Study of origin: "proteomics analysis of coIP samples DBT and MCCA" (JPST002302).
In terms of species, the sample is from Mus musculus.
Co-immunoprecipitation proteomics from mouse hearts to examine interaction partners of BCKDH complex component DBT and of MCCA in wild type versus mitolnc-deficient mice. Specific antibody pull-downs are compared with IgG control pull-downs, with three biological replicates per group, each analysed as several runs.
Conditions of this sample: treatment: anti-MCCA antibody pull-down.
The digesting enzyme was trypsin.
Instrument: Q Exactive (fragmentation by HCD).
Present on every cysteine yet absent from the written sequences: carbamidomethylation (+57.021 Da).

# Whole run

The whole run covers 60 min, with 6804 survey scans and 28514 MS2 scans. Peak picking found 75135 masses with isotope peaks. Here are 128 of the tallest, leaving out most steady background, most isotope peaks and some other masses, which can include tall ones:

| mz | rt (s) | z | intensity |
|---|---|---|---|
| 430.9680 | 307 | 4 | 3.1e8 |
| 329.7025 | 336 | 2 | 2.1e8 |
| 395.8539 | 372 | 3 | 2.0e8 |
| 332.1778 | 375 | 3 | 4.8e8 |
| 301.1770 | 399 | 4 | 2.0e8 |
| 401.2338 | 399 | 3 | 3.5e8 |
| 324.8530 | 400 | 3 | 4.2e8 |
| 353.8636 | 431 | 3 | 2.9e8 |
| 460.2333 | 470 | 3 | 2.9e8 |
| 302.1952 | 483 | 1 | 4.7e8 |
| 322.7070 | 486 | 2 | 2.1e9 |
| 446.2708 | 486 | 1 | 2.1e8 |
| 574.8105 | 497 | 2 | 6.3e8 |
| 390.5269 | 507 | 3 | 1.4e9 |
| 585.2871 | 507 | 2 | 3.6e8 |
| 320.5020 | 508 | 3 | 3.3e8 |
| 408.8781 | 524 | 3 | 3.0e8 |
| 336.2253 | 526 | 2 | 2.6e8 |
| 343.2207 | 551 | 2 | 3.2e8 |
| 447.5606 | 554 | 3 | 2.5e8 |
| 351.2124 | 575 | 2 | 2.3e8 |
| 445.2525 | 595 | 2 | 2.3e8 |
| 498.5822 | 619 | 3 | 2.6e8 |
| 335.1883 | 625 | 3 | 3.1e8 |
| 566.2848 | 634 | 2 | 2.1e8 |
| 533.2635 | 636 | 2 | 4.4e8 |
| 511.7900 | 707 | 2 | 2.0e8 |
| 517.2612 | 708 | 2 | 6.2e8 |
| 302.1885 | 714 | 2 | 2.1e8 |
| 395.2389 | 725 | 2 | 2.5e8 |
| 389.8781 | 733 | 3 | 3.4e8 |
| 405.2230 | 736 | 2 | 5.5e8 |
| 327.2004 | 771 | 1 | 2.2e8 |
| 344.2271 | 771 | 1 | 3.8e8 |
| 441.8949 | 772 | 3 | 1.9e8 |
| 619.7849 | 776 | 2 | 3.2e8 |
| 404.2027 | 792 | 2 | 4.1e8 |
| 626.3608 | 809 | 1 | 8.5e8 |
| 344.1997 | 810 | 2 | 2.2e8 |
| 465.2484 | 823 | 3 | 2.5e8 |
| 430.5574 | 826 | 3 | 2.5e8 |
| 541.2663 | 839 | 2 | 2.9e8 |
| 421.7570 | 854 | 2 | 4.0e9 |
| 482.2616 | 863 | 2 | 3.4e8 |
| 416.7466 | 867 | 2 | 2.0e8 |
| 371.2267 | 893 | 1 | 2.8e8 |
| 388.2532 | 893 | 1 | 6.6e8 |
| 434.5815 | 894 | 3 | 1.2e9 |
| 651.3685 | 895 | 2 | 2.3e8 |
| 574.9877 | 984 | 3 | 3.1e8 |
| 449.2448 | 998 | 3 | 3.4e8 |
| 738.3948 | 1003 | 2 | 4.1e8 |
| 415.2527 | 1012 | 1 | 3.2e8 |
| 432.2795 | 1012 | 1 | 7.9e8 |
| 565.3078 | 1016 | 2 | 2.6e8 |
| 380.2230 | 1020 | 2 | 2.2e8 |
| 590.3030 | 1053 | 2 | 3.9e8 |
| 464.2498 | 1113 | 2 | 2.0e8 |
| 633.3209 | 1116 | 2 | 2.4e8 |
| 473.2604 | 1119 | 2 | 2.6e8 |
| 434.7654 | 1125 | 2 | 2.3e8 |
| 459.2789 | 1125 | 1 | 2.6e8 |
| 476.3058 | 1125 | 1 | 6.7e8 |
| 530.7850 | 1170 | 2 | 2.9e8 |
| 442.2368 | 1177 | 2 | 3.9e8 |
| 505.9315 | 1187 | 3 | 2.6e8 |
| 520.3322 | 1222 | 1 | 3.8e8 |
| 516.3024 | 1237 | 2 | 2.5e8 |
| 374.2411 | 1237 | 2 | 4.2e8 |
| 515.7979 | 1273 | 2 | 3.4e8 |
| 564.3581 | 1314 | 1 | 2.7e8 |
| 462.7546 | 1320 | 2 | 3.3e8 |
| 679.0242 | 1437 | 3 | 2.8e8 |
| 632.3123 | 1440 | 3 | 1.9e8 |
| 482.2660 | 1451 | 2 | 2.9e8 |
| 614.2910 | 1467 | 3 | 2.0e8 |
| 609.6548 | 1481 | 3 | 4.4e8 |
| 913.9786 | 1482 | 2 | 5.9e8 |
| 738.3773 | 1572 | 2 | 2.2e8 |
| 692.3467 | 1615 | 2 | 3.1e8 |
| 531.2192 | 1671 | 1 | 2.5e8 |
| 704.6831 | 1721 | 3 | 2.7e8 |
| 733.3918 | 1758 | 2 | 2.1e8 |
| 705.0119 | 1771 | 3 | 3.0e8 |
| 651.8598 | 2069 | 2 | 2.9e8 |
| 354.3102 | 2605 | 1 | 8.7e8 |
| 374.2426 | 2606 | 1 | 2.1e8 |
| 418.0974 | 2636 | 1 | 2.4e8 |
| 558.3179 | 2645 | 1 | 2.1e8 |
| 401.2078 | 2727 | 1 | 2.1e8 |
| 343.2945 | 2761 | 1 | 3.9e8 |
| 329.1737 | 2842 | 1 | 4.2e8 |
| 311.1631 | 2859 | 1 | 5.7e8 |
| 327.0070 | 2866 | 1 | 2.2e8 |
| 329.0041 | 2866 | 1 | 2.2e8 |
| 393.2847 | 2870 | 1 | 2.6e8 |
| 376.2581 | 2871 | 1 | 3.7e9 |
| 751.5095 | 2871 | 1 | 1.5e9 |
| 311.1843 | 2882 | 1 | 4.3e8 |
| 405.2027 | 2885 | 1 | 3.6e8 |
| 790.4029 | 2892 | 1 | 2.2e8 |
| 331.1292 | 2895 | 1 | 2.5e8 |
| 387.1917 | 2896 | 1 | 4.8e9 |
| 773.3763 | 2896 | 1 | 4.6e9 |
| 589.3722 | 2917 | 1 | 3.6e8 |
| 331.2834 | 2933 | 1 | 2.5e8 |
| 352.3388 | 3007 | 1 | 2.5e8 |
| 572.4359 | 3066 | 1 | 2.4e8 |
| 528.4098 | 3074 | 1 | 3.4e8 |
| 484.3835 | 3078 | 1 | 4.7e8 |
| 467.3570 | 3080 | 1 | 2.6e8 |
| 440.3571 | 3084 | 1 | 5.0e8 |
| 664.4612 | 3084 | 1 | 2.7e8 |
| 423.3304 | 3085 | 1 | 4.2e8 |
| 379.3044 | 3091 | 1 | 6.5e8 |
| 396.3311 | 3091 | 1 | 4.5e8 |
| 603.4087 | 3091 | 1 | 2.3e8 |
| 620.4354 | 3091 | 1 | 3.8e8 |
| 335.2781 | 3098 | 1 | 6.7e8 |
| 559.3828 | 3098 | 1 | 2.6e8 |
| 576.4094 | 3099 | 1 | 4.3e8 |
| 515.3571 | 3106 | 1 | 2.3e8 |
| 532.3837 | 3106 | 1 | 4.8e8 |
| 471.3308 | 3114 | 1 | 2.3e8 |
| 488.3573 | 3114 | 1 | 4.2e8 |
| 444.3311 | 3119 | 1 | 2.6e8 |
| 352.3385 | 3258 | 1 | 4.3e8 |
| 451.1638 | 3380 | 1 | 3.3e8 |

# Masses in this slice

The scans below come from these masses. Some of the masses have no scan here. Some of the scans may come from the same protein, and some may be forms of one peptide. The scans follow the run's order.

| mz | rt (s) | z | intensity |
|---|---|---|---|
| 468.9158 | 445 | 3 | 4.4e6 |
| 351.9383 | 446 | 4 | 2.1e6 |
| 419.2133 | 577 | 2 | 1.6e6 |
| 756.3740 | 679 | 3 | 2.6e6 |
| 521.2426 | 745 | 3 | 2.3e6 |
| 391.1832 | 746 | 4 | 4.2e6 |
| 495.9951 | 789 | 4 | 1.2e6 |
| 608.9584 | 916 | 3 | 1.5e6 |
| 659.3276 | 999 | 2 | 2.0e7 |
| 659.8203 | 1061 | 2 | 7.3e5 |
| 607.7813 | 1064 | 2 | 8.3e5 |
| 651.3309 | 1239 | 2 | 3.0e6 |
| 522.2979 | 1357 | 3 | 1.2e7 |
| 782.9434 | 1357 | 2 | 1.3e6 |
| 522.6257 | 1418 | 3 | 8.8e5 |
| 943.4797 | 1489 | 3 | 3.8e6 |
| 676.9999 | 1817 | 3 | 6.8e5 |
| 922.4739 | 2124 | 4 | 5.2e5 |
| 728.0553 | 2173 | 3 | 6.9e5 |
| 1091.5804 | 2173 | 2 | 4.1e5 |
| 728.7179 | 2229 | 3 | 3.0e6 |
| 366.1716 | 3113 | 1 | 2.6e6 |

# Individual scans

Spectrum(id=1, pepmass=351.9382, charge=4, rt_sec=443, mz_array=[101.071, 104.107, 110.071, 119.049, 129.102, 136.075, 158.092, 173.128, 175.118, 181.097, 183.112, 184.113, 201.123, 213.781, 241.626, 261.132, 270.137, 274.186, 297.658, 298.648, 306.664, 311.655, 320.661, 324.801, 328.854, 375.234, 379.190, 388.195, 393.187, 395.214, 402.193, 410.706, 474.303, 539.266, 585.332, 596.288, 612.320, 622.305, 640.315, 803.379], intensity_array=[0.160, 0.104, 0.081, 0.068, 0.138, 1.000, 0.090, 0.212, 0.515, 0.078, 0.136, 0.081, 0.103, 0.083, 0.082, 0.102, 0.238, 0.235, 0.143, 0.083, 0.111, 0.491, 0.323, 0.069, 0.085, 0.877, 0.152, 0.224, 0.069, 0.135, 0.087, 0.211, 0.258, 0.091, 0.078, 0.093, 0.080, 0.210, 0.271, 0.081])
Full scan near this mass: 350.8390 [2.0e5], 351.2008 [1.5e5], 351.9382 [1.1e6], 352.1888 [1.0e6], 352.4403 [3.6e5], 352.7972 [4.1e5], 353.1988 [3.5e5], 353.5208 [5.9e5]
Proposed sequence: RTHSGTYQVTVR
Estimated probability: 0.99
Next best: -
Protein: Myosin-binding protein C, cardiac-type (Mybpc3, O70468)
Peak annotations:
- Imm-Q, 101.071
- Imm-H, 110.071
- Imm-Y, 136.075
- y1-NH3, 158.092
- internal VT-CO, 173.128
- y1, 175.118
- internal VT-H2O, 183.112
- internal VT, 201.123
- b4++, 241.626
- b5-H2O++, 261.132
- b5++, 270.137
- y2, 274.186
- b6-H2O++, 311.655
- b6++, 320.661
- y3, 375.234
- b7-H2O++, 393.187
- b3, 395.214
- b7++, 402.193
- y4, 474.303
- b5, 539.266
- y5-NH3, 585.332
- a6, 612.320
- b6-H2O, 622.305
- b6, 640.315
- b7, 803.379

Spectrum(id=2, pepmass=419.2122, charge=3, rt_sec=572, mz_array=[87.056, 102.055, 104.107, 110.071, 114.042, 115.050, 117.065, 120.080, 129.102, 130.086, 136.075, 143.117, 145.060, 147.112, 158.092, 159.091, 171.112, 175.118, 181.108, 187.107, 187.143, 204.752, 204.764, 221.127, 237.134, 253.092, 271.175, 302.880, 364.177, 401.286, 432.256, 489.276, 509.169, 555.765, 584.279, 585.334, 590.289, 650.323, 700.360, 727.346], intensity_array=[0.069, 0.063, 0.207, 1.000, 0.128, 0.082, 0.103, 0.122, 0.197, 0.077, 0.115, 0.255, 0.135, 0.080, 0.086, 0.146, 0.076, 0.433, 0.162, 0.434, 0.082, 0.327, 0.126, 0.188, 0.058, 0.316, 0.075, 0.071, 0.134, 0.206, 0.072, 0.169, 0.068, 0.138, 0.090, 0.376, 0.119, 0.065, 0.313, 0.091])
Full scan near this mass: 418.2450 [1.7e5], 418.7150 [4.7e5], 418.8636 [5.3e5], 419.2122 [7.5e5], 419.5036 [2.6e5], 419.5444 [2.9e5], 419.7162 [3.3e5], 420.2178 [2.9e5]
Proposed sequence: AVATWHANTER
Estimated probability: 0.55
Next best: -
Protein: SWI/SNF-related matrix-associated actin-dependent regulator of chromatin subfamily A member 2 (Smarca2, Q6DIC0), if the peptide is right
Peak annotations:
- Imm-N, 87.056
- Imm-E, 102.055
- Imm-H, 110.071
- a2, 143.117
- y1-NH3, 158.092
- Imm-W, 159.091
- b2, 171.112
- y1, 175.118
- y6++, 364.177
- y10-NH3++, 584.279
- y5, 590.289
- y6, 727.346

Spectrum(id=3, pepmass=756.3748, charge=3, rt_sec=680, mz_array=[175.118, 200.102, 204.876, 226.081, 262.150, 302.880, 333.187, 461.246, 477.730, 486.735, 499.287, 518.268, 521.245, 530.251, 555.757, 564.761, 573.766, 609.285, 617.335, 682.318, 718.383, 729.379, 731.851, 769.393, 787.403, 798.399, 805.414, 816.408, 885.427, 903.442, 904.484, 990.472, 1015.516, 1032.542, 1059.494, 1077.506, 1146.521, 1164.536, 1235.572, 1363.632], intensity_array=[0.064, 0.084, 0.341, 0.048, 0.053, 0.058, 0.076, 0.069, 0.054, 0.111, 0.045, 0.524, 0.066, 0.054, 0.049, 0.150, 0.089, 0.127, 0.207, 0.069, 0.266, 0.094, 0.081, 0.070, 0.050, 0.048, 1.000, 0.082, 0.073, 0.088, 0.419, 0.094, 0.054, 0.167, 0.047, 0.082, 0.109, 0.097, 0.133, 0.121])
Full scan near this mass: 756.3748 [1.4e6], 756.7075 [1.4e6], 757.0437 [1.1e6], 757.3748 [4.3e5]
Proposed sequence: KGALETESSSSSAQVSTVGQASR
Estimated probability: 0.99
Next best: -
Protein: Trinucleotide repeat-containing gene 6B protein (Tnrc6b, Q8BKI2)
Peak annotations:
- y1, 175.118
- internal AQ, 200.102
- y2, 262.150
- y3, 333.187
- y4, 461.246
- b10-H2O++, 486.735
- b5, 499.287
- y5, 518.268
- b11-H2O++, 530.251
- b12-H2O++, 573.766
- b13-H2O++, 609.285
- y6, 617.335
- b14++, 682.318
- y7, 718.383
- b7, 729.379
- b15++, 731.851
- y8-H2O, 787.403
- b8-H2O, 798.399
- y8, 805.414
- b8, 816.408
- b9-H2O, 885.427
- b9, 903.442
- y9, 904.484
- b10, 990.472
- y10-NH3, 1015.516
- y10, 1032.542
- b11-H2O, 1059.494
- b11, 1077.506
- b12-H2O, 1146.521
- b12, 1164.536
- b13, 1235.572
- b14, 1363.632

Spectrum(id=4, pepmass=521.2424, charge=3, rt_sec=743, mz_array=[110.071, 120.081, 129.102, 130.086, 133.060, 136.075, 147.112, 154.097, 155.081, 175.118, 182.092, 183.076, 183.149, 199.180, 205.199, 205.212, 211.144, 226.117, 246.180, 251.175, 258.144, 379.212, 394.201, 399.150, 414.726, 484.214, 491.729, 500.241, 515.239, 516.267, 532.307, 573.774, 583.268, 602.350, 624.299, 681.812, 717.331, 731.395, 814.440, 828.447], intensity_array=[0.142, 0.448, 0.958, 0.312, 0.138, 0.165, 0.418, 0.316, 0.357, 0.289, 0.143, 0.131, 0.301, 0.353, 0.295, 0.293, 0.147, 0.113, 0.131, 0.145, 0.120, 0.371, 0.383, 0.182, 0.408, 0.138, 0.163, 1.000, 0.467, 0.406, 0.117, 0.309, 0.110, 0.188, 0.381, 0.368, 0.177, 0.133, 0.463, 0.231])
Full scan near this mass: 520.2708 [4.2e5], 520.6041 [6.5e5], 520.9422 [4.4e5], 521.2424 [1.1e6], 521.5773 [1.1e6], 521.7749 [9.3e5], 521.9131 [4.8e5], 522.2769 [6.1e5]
Proposed sequence: QADTFPDRDHFGR
Estimated probability: 0.99
Next best: -
Protein: Methylcrotonoyl-CoA carboxylase beta chain, mitochondrial (Mccc2, Q3ULD5)
Peak annotations:
- Imm-H, 110.071
- Imm-F, 120.081
- y1, 175.118
- b2-H2O, 182.092
- b2-NH3, 183.076
- y3, 379.212
- y6++, 394.201
- b4-NH3, 399.150
- internal PDRD, 484.214
- y8-NH3++, 491.729
- y8++, 500.241
- prec-H2O+++, 515.239
- y4, 516.267
- y9++, 573.774
- y10++, 624.299
- y11++, 681.812
- y12++, 717.331

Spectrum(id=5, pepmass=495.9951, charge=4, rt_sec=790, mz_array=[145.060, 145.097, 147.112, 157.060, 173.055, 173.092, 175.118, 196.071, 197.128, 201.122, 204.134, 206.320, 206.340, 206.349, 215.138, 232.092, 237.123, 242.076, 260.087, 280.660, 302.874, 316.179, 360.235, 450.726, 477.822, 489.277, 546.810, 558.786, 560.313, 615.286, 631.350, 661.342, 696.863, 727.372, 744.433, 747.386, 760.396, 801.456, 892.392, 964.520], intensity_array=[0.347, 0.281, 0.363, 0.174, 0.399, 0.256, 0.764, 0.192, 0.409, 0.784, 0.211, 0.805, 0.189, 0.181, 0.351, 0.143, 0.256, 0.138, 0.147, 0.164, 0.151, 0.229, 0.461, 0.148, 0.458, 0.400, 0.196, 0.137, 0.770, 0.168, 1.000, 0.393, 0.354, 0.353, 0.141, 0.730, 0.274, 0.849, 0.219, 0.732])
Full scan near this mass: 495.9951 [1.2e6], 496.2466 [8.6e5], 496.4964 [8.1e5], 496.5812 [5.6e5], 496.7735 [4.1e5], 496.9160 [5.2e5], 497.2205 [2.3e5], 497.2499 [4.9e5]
Proposed sequence: DGSDITANDKYGLAAEGKR
Estimated probability: 0.99
Next best: -
Protein: Myosin-binding protein C, cardiac-type (Mybpc3, O70468)
Peak annotations:
- a2, 145.060
- internal TA-CO, 145.097
- b2, 173.055
- internal TA, 173.092
- y1, 175.118
- internal IT-H2O, 197.128
- internal IT, 215.138
- a3, 232.092
- b3-H2O, 242.076
- b3, 260.087
- y5++, 280.660
- y6++, 316.179
- y3, 360.235
- y4, 489.277
- y10++, 546.810
- y5, 560.313
- y6, 631.350
- y12++, 661.342
- y13++, 696.863
- y7, 744.433
- y14++, 747.386
- y8, 801.456
- y9, 964.520

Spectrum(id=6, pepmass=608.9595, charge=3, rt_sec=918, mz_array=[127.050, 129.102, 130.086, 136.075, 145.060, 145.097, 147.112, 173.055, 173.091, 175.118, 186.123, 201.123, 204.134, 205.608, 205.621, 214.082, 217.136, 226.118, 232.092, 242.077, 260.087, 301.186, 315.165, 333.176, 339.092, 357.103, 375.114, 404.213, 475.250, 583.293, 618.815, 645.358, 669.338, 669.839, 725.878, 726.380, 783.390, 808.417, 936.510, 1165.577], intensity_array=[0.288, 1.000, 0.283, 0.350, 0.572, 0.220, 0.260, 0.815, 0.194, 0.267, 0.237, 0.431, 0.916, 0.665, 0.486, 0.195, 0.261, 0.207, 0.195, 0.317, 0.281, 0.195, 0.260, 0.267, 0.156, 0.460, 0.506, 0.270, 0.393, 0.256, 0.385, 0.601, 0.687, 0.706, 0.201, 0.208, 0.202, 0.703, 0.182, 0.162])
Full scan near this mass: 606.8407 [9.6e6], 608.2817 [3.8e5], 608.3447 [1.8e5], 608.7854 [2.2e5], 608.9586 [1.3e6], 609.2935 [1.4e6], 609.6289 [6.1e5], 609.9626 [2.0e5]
Against scan 5, this peptide measures about 156.09 Da lighter. Recurring here: that scan's b2 and b3. Shifted by that mass: that scan's y3 to 204.134 (y2 here), y4 to 333.176 (y3 here), y5 to 404.213 (y4 here), y6 to 475.250 (y5 here), y8 to 645.358 (y7 here).
Proposed sequence: DGSDITANDKYGLAAEGK
Estimated probability: 0.99
Next best: -
Protein: Myosin-binding protein C, cardiac-type (Mybpc3, O70468)
Peak annotations:
- y1-H2O, 129.102
- y1-NH3, 130.086
- Imm-Y, 136.075
- a2, 145.060
- internal TA-CO, 145.097
- y1, 147.112
- b2, 173.055
- internal TA, 173.091
- y2-H2O, 186.123
- y2, 204.134
- a3, 232.092
- b3-H2O, 242.077
- b3, 260.087
- y3-H2O, 315.165
- y3, 333.176
- b4-H2O, 357.103
- b4, 375.114
- y4, 404.213
- y5, 475.250
- y11++, 583.293
- y12++, 618.815
- y7, 645.358
- y13++, 669.338
- y13++ isotope, 669.839
- y14++, 725.878
- y14++ isotope, 726.380
- y15++, 783.390
- y8, 808.417
- y9, 936.510
- y11, 1165.577

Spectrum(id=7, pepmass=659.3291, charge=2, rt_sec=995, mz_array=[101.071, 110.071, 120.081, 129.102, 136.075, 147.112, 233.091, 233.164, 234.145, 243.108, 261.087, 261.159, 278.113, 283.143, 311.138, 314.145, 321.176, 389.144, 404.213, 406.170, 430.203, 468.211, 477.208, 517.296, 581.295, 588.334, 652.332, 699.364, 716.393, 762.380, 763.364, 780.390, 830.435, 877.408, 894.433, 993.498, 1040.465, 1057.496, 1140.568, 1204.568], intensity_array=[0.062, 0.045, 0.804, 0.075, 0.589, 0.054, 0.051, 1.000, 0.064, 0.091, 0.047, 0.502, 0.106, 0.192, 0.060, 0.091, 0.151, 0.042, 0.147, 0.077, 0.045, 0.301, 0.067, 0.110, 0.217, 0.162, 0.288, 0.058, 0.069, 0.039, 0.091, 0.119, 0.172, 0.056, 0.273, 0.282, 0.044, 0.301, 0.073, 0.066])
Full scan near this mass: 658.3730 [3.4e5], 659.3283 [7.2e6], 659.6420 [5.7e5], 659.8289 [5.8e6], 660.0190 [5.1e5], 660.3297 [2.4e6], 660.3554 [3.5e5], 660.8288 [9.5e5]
Proposed sequence: IFYNQAIM[+15.9949]SSK
Estimated probability: 0.99
Next best: -
Protein: Methylcrotonoyl-CoA carboxylase beta chain, mitochondrial (Mccc2, Q3ULD5)
Peak annotations:
- Imm-Q, 101.071
- Imm-F, 120.081
- y1-H2O, 129.102
- Imm-Y, 136.075
- y1, 147.112
- a2, 233.164
- y2, 234.145
- internal NQ, 243.108
- b2, 261.159
- internal YN, 278.113
- internal FY-CO, 283.143
- internal FY, 311.138
- internal NQA, 314.145
- y3, 321.176
- y4-CH4SO, 404.213
- internal YNQ, 406.170
- y4, 468.211
- internal YNQA, 477.208
- y5-CH4SO, 517.296
- y5, 581.295
- y6-CH4SO, 588.334
- y6, 652.332
- y7-CH4SO, 716.393
- y7-H2O, 762.380
- y7-NH3, 763.364
- y7, 780.390
- y8-CH4SO, 830.435
- y8-NH3, 877.408
- y8, 894.433
- y9-CH4SO, 993.498
- y9-NH3, 1040.465
- y9, 1057.496
- y10-CH4SO, 1140.568
- y10, 1204.568

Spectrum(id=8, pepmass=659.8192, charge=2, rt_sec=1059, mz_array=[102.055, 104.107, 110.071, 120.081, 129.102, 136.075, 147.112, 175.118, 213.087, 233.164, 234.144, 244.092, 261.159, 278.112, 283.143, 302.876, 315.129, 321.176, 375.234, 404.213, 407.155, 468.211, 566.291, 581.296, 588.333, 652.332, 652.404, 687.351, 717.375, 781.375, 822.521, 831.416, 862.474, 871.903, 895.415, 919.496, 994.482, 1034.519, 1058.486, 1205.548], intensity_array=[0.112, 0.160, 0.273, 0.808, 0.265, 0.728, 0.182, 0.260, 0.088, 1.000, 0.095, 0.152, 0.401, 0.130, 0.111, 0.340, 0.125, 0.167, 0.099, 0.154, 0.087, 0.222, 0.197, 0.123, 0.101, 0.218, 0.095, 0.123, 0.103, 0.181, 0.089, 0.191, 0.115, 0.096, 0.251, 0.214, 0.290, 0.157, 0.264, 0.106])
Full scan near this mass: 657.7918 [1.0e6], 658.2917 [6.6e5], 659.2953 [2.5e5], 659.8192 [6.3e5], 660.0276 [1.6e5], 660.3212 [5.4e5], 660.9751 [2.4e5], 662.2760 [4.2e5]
Compared with scan 7, the neutral mass is about 0.98 Da heavier. The peaks in common include scan 7's b2, y1, y2, y3, y4, y5 and y6. Moved by the same mass: scan 7's y7 to 781.375, y8 to 895.415, y9 to 1058.486, y10 to 1205.548.
Proposed sequence: IFYNQ[+0.9840]AIM[+15.9949]SSK
Estimated probability: 0.95
Next best: -
Protein: Methylcrotonoyl-CoA carboxylase beta chain, mitochondrial (Mccc2, Q3ULD5)
Peak annotations:
- Imm-F, 120.081
- y1-H2O, 129.102
- Imm-Y, 136.075
- y1, 147.112
- a2, 233.164
- y2, 234.144
- internal NQ[+0.9840], 244.092
- b2, 261.159
- internal YN, 278.112
- internal NQ[+0.9840]A, 315.129
- y3, 321.176
- y4-CH4SO, 404.213
- internal YNQ[+0.9840], 407.155
- y4, 468.211
- y5, 581.296
- y6-CH4SO, 588.333
- y6, 652.332
- y7-CH4SO, 717.375
- y7, 781.375
- y8-CH4SO, 831.416
- y8, 895.415
- y9-CH4SO, 994.482
- y9, 1058.486
- y10, 1205.548

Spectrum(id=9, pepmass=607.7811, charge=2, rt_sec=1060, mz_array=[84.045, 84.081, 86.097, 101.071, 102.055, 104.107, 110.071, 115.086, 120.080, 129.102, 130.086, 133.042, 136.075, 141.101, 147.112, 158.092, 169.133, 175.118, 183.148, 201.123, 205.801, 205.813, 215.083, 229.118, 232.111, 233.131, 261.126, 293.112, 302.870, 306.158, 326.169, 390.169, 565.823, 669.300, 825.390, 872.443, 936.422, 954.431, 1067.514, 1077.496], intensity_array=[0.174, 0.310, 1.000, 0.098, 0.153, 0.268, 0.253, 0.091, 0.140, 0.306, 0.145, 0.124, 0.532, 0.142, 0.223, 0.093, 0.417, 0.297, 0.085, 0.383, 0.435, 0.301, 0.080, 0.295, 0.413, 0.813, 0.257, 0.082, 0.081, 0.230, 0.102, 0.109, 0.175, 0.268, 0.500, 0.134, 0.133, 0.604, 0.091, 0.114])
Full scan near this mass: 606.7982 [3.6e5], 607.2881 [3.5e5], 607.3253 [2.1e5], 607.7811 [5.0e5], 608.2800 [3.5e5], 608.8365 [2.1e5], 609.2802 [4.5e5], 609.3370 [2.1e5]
Proposed sequence: M[+15.9949]IEGVAYEMR
Estimated probability: 0.99
Next best: -
Protein: Myosin-binding protein C, cardiac-type (Mybpc3, O70468)
Peak annotations:
- Imm-E-H2O, 84.045
- Imm-L/I, 86.097
- Imm-E, 102.055
- Imm-Y, 136.075
- y1-NH3, 158.092
- y1, 175.118
- a2, 233.131
- b2, 261.126
- internal YE, 293.112
- y2, 306.158
- b3-CH4SO, 326.169
- b3, 390.169
- y5, 669.300
- y7, 825.390
- y8-H2O, 936.422
- y8, 954.431
- y9, 1067.514

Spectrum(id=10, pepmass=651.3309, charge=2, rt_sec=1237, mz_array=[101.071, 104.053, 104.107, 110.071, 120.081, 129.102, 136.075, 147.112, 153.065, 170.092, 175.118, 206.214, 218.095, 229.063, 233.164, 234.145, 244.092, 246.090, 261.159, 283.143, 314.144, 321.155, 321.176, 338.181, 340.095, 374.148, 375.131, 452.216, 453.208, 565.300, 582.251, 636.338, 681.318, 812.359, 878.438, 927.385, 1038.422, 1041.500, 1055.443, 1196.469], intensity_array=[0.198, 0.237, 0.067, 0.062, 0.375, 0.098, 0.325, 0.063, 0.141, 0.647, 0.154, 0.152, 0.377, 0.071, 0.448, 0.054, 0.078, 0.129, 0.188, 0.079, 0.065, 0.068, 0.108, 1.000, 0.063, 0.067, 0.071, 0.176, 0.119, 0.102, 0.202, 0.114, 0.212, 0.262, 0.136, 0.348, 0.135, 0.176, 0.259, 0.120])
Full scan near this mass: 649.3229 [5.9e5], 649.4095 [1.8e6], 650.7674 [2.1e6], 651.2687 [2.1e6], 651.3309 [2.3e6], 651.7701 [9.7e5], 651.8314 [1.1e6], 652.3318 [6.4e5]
Relative to scan 7, the neutral mass is about 16.00 Da lighter. The peaks in common include that scan's b2, y1, y2 and y3. Shifted by that mass: that scan's y4 to 452.216, y5 to 565.300, y6 to 636.338, y8 to 878.438, y9 to 1041.500.
Proposed sequence: IFYNQAIMSSK
Estimated probability: 0.99
Next best: -
Protein: Methylcrotonoyl-CoA carboxylase beta chain, mitochondrial (Mccc2, Q3ULD5)
Peak annotations:
- Imm-Q, 101.071
- Imm-M, 104.053
- Imm-F, 120.081
- y1-H2O, 129.102
- Imm-Y, 136.075
- y1, 147.112
- a2, 233.164
- y2, 234.145
- b2, 261.159
- internal NQA, 314.144
- y3, 321.176
- y4, 452.216
- y5, 565.300
- y6, 636.338
- y8, 878.438
- y9, 1041.500

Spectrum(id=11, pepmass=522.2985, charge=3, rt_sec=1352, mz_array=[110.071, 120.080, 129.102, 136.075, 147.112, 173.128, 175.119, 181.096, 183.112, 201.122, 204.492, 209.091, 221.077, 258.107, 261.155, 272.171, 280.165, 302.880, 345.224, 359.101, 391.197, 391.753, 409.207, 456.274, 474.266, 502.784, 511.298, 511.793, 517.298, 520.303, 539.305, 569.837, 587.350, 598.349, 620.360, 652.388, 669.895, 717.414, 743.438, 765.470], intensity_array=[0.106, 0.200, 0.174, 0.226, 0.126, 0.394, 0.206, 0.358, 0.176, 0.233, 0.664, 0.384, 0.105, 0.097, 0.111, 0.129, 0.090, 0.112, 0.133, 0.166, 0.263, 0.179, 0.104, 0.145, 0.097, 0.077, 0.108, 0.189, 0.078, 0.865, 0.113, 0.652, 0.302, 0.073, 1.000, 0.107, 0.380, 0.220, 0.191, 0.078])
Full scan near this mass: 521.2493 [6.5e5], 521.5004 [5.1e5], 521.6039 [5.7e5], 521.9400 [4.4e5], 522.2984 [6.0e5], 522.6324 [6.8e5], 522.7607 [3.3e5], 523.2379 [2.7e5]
Proposed sequence: EPVTVQEILQRPR
Estimated probability: 0.99
Next best: -
Protein: Myosin-binding protein C, cardiac-type (Mybpc3, O70468)
Peak annotations:
- internal VT-CO, 173.128
- y1, 175.119
- internal VT-H2O, 183.112
- internal VT, 201.122
- b2-H2O, 209.091
- internal QE, 258.107
- y2, 272.171
- y6++, 391.753
- b4-H2O, 409.207
- y7++, 456.274
- y8-H2O++, 511.298
- y8-NH3++, 511.793
- y8++, 520.303
- y4-NH3, 539.305
- y9++, 569.837
- y10++, 620.360
- y5-NH3, 652.388
- y11++, 669.895
- y6-NH3, 765.470

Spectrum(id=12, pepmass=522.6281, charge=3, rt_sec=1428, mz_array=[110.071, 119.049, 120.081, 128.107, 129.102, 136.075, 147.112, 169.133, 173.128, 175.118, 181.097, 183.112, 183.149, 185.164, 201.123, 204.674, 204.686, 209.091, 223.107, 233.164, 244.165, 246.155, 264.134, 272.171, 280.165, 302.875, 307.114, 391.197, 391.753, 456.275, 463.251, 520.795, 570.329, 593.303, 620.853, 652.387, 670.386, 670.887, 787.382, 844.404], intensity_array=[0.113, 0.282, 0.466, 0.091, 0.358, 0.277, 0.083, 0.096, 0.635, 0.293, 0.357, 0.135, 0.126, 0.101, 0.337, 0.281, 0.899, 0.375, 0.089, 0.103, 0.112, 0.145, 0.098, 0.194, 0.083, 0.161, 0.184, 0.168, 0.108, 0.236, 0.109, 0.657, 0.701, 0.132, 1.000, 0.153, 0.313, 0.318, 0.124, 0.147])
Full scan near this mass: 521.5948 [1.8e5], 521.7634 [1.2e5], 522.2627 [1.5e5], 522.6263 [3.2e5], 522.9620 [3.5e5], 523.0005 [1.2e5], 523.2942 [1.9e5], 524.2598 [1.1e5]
Compared with scan 11, the neutral mass is about 0.99 Da heavier. Recurring here: scan 11's y1, y2, y6++ and y7++. Moved by the same mass, divided by the ion's charge: scan 11's y8++ to 520.795, y9++ to 570.329, y10++ to 620.853, y11++ to 670.386.
Proposed sequence: EPVTVQ[+0.9840]EILQRPR
Estimated probability: 0.99
Next best: -
Protein: Myosin-binding protein C, cardiac-type (Mybpc3, O70468)
Peak annotations:
- y1, 175.118
- b2-H2O, 209.091
- y2, 272.171
- y6++, 391.753
- y7++, 456.275
- y8++, 520.795
- y9++, 570.329
- y10++, 620.853
- y5-NH3, 652.387
- y11++, 670.386
- y11++ isotope, 670.887

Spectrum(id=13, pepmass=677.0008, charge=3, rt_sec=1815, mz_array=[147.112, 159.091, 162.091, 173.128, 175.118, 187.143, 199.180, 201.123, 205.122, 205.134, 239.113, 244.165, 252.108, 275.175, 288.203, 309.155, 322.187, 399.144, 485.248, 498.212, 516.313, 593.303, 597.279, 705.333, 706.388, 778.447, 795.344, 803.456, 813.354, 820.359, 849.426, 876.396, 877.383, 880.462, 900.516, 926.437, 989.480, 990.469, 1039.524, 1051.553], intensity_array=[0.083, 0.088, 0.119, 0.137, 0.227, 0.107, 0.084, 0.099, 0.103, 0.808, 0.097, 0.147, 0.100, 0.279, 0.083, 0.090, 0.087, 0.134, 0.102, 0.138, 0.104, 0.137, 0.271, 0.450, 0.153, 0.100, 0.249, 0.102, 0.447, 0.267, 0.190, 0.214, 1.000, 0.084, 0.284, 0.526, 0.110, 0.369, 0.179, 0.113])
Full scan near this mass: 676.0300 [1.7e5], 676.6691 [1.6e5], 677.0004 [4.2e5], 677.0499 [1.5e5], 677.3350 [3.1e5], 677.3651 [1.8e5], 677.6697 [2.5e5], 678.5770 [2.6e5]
Proposed sequence: THCVVSELIIGN[+0.9840]GYYFR
Estimated probability: 0.99
Next best: -
Protein: Myosin-binding protein C, cardiac-type (Mybpc3, O70468)
Peak annotations:
- y1, 175.118
- b2, 239.113
- y2, 322.187
- b3, 399.144
- y3, 485.248
- b4, 498.212
- b5, 597.279
- y5, 705.333
- b7-H2O, 795.344
- b7, 813.354
- y6, 820.359
- y7, 877.383
- b8, 926.437
- y8, 990.469
- b9, 1039.524

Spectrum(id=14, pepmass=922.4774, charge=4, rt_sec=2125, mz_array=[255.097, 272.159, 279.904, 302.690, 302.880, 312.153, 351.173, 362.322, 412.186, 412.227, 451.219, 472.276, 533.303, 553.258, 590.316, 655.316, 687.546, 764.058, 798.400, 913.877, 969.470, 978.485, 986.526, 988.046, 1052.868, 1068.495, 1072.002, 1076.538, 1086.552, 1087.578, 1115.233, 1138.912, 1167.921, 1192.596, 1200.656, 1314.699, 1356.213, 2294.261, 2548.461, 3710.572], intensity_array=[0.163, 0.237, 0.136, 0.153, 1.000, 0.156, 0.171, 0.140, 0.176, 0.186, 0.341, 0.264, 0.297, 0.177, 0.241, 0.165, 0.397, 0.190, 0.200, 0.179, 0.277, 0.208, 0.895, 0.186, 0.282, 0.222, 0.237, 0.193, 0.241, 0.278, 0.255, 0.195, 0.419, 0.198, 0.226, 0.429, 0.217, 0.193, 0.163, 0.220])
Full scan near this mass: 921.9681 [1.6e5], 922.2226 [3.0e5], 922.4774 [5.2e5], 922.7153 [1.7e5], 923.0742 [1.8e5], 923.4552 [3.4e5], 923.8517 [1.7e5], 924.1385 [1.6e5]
Proposed sequence: IASASTWSDGGSVRPSYWLVLHNLTPQIDGSTLR via the M+2 peak
Estimated probability: 0.60
Next best: -
Protein: Trinucleotide repeat-containing gene 6B protein (Tnrc6b, Q8BKI2), if the peptide is right
Peak annotations:
- b3, 272.159
- y5, 533.303
- y9, 986.526
- y10, 1087.578
- y11, 1200.656
- y12, 1314.699

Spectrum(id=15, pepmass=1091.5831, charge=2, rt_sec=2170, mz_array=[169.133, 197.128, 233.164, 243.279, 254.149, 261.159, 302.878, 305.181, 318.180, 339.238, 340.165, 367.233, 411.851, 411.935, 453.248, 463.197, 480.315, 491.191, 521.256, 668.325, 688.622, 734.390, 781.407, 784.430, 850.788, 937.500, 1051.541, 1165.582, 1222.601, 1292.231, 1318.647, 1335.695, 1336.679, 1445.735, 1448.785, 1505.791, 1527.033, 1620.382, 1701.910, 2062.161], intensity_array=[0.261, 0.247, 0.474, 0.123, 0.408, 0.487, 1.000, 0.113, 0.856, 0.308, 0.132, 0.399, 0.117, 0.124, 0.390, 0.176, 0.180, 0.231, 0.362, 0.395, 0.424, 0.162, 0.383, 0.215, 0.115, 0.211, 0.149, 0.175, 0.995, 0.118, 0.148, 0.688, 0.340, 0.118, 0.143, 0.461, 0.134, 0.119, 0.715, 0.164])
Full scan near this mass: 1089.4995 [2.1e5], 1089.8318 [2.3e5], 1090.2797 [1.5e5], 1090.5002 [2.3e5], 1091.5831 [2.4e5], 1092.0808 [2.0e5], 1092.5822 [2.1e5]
Proposed sequence: IFGYPVGIIGNNGVLFSESAK
Estimated probability: 0.99
Next best: -
Protein: Methylcrotonoyl-CoA carboxylase beta chain, mitochondrial (Mccc2, Q3ULD5)
Peak annotations:
- internal PV-CO, 169.133
- internal PV, 197.128
- a2, 233.164
- internal PVG, 254.149
- b2, 261.159
- y3, 305.181
- b3, 318.180
- internal PVGI, 367.233
- internal PVGII, 480.315
- y5, 521.256
- y6, 668.325
- b7, 734.390
- y7, 781.407
- y9, 937.500
- y10, 1051.541
- y11, 1165.582
- y12, 1222.601
- y13-NH3, 1318.647
- y13, 1335.695
- y14, 1448.785
- y15, 1505.791
- y17, 1701.910

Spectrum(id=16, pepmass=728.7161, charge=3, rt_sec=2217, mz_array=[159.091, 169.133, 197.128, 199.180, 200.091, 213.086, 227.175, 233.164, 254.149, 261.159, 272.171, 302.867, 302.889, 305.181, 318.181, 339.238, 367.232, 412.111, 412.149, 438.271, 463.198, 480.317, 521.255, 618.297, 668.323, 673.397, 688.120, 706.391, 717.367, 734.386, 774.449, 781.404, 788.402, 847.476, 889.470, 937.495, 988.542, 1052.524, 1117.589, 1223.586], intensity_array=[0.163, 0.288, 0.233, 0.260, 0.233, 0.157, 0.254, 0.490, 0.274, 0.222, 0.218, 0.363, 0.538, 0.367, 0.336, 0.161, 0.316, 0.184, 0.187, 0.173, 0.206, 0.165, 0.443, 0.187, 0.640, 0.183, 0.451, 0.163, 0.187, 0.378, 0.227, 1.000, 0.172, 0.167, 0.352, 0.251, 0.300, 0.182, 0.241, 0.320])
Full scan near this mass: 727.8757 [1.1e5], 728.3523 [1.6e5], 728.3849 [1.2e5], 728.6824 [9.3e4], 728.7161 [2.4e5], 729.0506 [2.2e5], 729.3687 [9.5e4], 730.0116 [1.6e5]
Proposed sequence: IFGYPVGIIGNN[+0.9840]GVLFSESAK via the M+1 peak
Estimated probability: 0.90
Next best: -
Protein: Methylcrotonoyl-CoA carboxylase beta chain, mitochondrial (Mccc2, Q3ULD5)
Peak annotations:
- internal PV-CO, 169.133
- internal PV, 197.128
- internal II-CO, 199.180
- internal II, 227.175
- a2, 233.164
- internal PVG, 254.149
- b2, 261.159
- y3, 305.181
- b3, 318.181
- internal PVGI, 367.232
- internal PVGII, 480.317
- y5, 521.255
- y6, 668.323
- a7, 706.391
- b7, 734.386
- y7, 781.404
- b8, 847.476
- y9, 937.495
- y10, 1052.524
- y12, 1223.586

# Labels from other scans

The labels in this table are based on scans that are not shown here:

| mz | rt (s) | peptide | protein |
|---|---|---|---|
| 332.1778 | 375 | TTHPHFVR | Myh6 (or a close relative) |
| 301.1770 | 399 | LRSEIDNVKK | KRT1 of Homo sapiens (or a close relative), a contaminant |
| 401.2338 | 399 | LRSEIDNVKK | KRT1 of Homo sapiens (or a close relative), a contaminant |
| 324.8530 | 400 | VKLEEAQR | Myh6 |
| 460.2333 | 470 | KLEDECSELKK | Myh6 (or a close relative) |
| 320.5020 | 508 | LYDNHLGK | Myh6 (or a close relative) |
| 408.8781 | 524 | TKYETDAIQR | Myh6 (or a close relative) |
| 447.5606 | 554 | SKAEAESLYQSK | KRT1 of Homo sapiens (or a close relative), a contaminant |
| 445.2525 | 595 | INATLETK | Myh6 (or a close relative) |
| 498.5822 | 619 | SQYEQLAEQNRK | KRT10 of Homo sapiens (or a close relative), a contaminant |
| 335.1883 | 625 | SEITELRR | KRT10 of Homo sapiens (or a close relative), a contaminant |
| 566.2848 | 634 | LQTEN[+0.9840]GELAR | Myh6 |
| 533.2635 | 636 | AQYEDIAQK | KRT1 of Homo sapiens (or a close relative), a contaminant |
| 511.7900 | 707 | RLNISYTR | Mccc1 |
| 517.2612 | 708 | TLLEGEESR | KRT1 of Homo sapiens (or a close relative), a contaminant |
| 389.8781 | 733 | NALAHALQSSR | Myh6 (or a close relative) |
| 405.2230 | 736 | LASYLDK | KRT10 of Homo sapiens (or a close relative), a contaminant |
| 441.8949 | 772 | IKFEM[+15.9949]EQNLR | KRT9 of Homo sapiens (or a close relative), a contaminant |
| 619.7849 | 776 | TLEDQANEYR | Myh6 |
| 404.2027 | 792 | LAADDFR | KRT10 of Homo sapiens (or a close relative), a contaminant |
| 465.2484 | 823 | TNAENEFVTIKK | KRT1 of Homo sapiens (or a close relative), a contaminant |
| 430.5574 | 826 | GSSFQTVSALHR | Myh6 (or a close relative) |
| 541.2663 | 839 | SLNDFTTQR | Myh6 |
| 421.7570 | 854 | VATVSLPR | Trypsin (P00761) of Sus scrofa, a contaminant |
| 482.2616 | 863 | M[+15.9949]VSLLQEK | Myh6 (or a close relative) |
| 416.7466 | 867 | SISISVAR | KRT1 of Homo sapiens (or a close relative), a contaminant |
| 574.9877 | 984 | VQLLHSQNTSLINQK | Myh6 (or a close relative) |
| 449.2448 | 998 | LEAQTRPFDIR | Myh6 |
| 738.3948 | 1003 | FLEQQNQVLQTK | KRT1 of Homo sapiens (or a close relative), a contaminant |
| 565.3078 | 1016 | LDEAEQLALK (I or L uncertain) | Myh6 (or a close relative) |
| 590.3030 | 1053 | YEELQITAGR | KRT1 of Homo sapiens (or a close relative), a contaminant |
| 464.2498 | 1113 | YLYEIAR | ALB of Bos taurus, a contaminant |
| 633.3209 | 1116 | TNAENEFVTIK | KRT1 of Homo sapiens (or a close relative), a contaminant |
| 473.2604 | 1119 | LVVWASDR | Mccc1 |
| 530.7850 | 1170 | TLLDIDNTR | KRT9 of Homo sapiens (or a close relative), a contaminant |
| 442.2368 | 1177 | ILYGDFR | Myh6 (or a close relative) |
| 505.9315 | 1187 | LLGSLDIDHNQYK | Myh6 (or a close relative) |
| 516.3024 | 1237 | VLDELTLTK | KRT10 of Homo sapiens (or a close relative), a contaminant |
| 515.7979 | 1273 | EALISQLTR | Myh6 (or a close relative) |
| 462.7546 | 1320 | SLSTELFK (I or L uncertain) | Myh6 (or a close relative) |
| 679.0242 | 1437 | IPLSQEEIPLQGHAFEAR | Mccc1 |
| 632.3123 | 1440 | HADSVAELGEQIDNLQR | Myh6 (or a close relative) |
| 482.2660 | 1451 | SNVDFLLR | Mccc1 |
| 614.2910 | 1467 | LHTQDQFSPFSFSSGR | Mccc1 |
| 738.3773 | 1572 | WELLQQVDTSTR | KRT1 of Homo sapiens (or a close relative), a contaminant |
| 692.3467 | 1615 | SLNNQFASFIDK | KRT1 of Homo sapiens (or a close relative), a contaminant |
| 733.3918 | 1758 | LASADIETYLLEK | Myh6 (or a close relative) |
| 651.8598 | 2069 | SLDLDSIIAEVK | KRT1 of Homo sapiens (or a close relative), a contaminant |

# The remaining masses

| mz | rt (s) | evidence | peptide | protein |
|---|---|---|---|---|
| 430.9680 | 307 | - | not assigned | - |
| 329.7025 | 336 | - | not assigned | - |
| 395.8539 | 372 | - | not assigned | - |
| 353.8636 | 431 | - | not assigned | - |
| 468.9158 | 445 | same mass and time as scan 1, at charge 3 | RTHSGTYQVTVR | Mybpc3 |
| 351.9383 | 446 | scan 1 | RTHSGTYQVTVR | Mybpc3 |
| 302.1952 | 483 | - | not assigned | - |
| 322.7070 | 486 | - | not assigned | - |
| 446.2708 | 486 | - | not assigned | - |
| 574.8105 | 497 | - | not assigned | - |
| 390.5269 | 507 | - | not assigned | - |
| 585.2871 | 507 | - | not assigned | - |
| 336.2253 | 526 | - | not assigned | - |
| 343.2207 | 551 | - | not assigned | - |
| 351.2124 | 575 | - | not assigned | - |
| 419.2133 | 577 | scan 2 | AVATWHANTER (uncertain) | Smarca2, if the peptide is right |
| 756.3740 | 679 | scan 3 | KGALETESSSSSAQVSTVGQASR | Tnrc6b |
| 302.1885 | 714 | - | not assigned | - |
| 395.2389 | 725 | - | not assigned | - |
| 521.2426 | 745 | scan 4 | QADTFPDRDHFGR | Mccc2 |
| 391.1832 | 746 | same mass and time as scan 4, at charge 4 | QADTFPDRDHFGR | Mccc2 |
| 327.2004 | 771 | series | likely an ethoxylated polymer, one of a series 44.026 Da apart in neutral mass | - |
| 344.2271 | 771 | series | likely an ethoxylated polymer, one of a series 44.026 Da apart in neutral mass | - |
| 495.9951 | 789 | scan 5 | DGSDITANDKYGLAAEGKR | Mybpc3 |
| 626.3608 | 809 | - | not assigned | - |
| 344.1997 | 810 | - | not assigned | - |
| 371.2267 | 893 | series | likely an ethoxylated polymer, one of a series 44.026 Da apart in neutral mass | - |
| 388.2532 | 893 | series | likely an ethoxylated polymer, one of a series 44.026 Da apart in neutral mass | - |
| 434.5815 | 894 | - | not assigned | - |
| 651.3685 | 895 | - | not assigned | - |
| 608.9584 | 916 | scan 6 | DGSDITANDKYGLAAEGK | Mybpc3 |
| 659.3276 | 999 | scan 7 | IFYNQAIM[+15.9949]SSK | Mccc2 |
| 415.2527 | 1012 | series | likely an ethoxylated polymer, one of a series 44.026 Da apart in neutral mass | - |
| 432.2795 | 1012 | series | likely an ethoxylated polymer, one of a series 44.026 Da apart in neutral mass | - |
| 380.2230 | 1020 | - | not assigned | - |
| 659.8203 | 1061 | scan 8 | IFYNQ[+0.9840]AIM[+15.9949]SSK | Mccc2 |
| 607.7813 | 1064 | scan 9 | M[+15.9949]IEGVAYEMR | Mybpc3 |
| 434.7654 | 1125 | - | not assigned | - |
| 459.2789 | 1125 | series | likely an ethoxylated polymer, one of a series 44.026 Da apart in neutral mass | - |
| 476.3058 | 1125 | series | likely an ethoxylated polymer, one of a series 44.026 Da apart in neutral mass | - |
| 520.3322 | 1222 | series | likely an ethoxylated polymer, one of a series 44.026 Da apart in neutral mass | - |
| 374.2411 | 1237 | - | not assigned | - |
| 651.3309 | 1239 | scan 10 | IFYNQAIMSSK | Mccc2 |
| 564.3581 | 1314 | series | likely an ethoxylated polymer, one of a series 44.026 Da apart in neutral mass | - |
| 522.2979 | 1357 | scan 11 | EPVTVQEILQRPR | Mybpc3 |
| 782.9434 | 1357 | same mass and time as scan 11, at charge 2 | EPVTVQEILQRPR | Mybpc3 |
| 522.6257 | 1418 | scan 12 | EPVTVQ[+0.9840]EILQRPR | Mybpc3 |
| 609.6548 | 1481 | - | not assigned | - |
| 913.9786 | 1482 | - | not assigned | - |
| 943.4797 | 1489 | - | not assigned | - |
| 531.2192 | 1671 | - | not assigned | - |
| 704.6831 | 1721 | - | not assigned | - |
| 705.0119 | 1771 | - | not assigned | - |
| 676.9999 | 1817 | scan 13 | THCVVSELIIGN[+0.9840]GYYFR | Mybpc3 |
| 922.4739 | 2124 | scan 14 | IASASTWSDGGSVRPSYWLVLHNLTPQIDGSTLR via the M+2 peak (uncertain) | Tnrc6b, if the peptide is right |
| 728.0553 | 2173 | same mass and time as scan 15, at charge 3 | IFGYPVGIIGNNGVLFSESAK | Mccc2 |
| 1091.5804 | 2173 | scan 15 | IFGYPVGIIGNNGVLFSESAK | Mccc2 |
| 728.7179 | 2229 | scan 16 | IFGYPVGIIGNN[+0.9840]GVLFSESAK via the M+1 peak | Mccc2 |
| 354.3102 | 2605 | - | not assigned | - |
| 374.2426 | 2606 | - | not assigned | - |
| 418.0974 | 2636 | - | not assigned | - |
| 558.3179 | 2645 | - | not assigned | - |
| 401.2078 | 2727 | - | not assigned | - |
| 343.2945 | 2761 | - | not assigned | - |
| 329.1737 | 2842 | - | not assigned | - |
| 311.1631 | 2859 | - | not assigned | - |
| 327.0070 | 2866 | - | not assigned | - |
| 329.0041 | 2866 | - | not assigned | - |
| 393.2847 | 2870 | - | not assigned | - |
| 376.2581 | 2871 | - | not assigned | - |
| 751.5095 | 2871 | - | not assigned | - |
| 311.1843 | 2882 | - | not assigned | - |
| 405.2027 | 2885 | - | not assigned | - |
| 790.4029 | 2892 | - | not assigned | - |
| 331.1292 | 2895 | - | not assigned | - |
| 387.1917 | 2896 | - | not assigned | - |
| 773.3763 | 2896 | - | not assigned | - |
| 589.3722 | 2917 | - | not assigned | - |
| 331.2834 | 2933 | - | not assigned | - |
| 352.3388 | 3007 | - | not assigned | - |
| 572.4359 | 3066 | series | likely an ethoxylated polymer, one of a series 44.026 Da apart in neutral mass | - |
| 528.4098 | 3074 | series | likely an ethoxylated polymer, one of a series 44.026 Da apart in neutral mass | - |
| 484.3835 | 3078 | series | likely an ethoxylated polymer, one of a series 44.026 Da apart in neutral mass | - |
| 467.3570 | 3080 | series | likely an ethoxylated polymer, one of a series 44.026 Da apart in neutral mass | - |
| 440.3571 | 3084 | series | likely an ethoxylated polymer, one of a series 44.026 Da apart in neutral mass | - |
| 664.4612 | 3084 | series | likely an ethoxylated polymer, one of a series 44.026 Da apart in neutral mass | - |
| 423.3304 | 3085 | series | likely an ethoxylated polymer, one of a series 44.026 Da apart in neutral mass | - |
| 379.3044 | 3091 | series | likely an ethoxylated polymer, one of a series 44.026 Da apart in neutral mass | - |
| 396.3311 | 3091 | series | likely an ethoxylated polymer, one of a series 44.026 Da apart in neutral mass | - |
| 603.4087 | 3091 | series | likely an ethoxylated polymer, one of a series 44.026 Da apart in neutral mass | - |
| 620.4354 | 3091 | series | likely an ethoxylated polymer, one of a series 44.026 Da apart in neutral mass | - |
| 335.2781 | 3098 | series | likely an ethoxylated polymer, one of a series 44.026 Da apart in neutral mass | - |
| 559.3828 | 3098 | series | likely an ethoxylated polymer, one of a series 44.026 Da apart in neutral mass | - |
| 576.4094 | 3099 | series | likely an ethoxylated polymer, one of a series 44.026 Da apart in neutral mass | - |
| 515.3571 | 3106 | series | likely an ethoxylated polymer, one of a series 44.026 Da apart in neutral mass | - |
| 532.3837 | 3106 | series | likely an ethoxylated polymer, one of a series 44.026 Da apart in neutral mass | - |
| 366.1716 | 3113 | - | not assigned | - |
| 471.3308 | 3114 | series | likely an ethoxylated polymer, one of a series 44.026 Da apart in neutral mass | - |
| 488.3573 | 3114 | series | likely an ethoxylated polymer, one of a series 44.026 Da apart in neutral mass | - |
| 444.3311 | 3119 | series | likely an ethoxylated polymer, one of a series 44.026 Da apart in neutral mass | - |
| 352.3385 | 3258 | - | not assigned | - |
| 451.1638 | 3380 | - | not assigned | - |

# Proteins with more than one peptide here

- Scans 1, 5, 6, 9, 11, 12 and 13: 6 peptides of Myosin-binding protein C, cardiac-type (Mybpc3, O70468). These scans cover residues 45-63, 832-841, 956-968, 1033-1044 and 1118-1134 of its 1270 residues.
- Scans 4, 7, 8, 10, 15 and 16: 3 peptides of Methylcrotonoyl-CoA carboxylase beta chain, mitochondrial (Mccc2, Q3ULD5). These scans cover residues 181-204 and 362-382 of its 563 residues.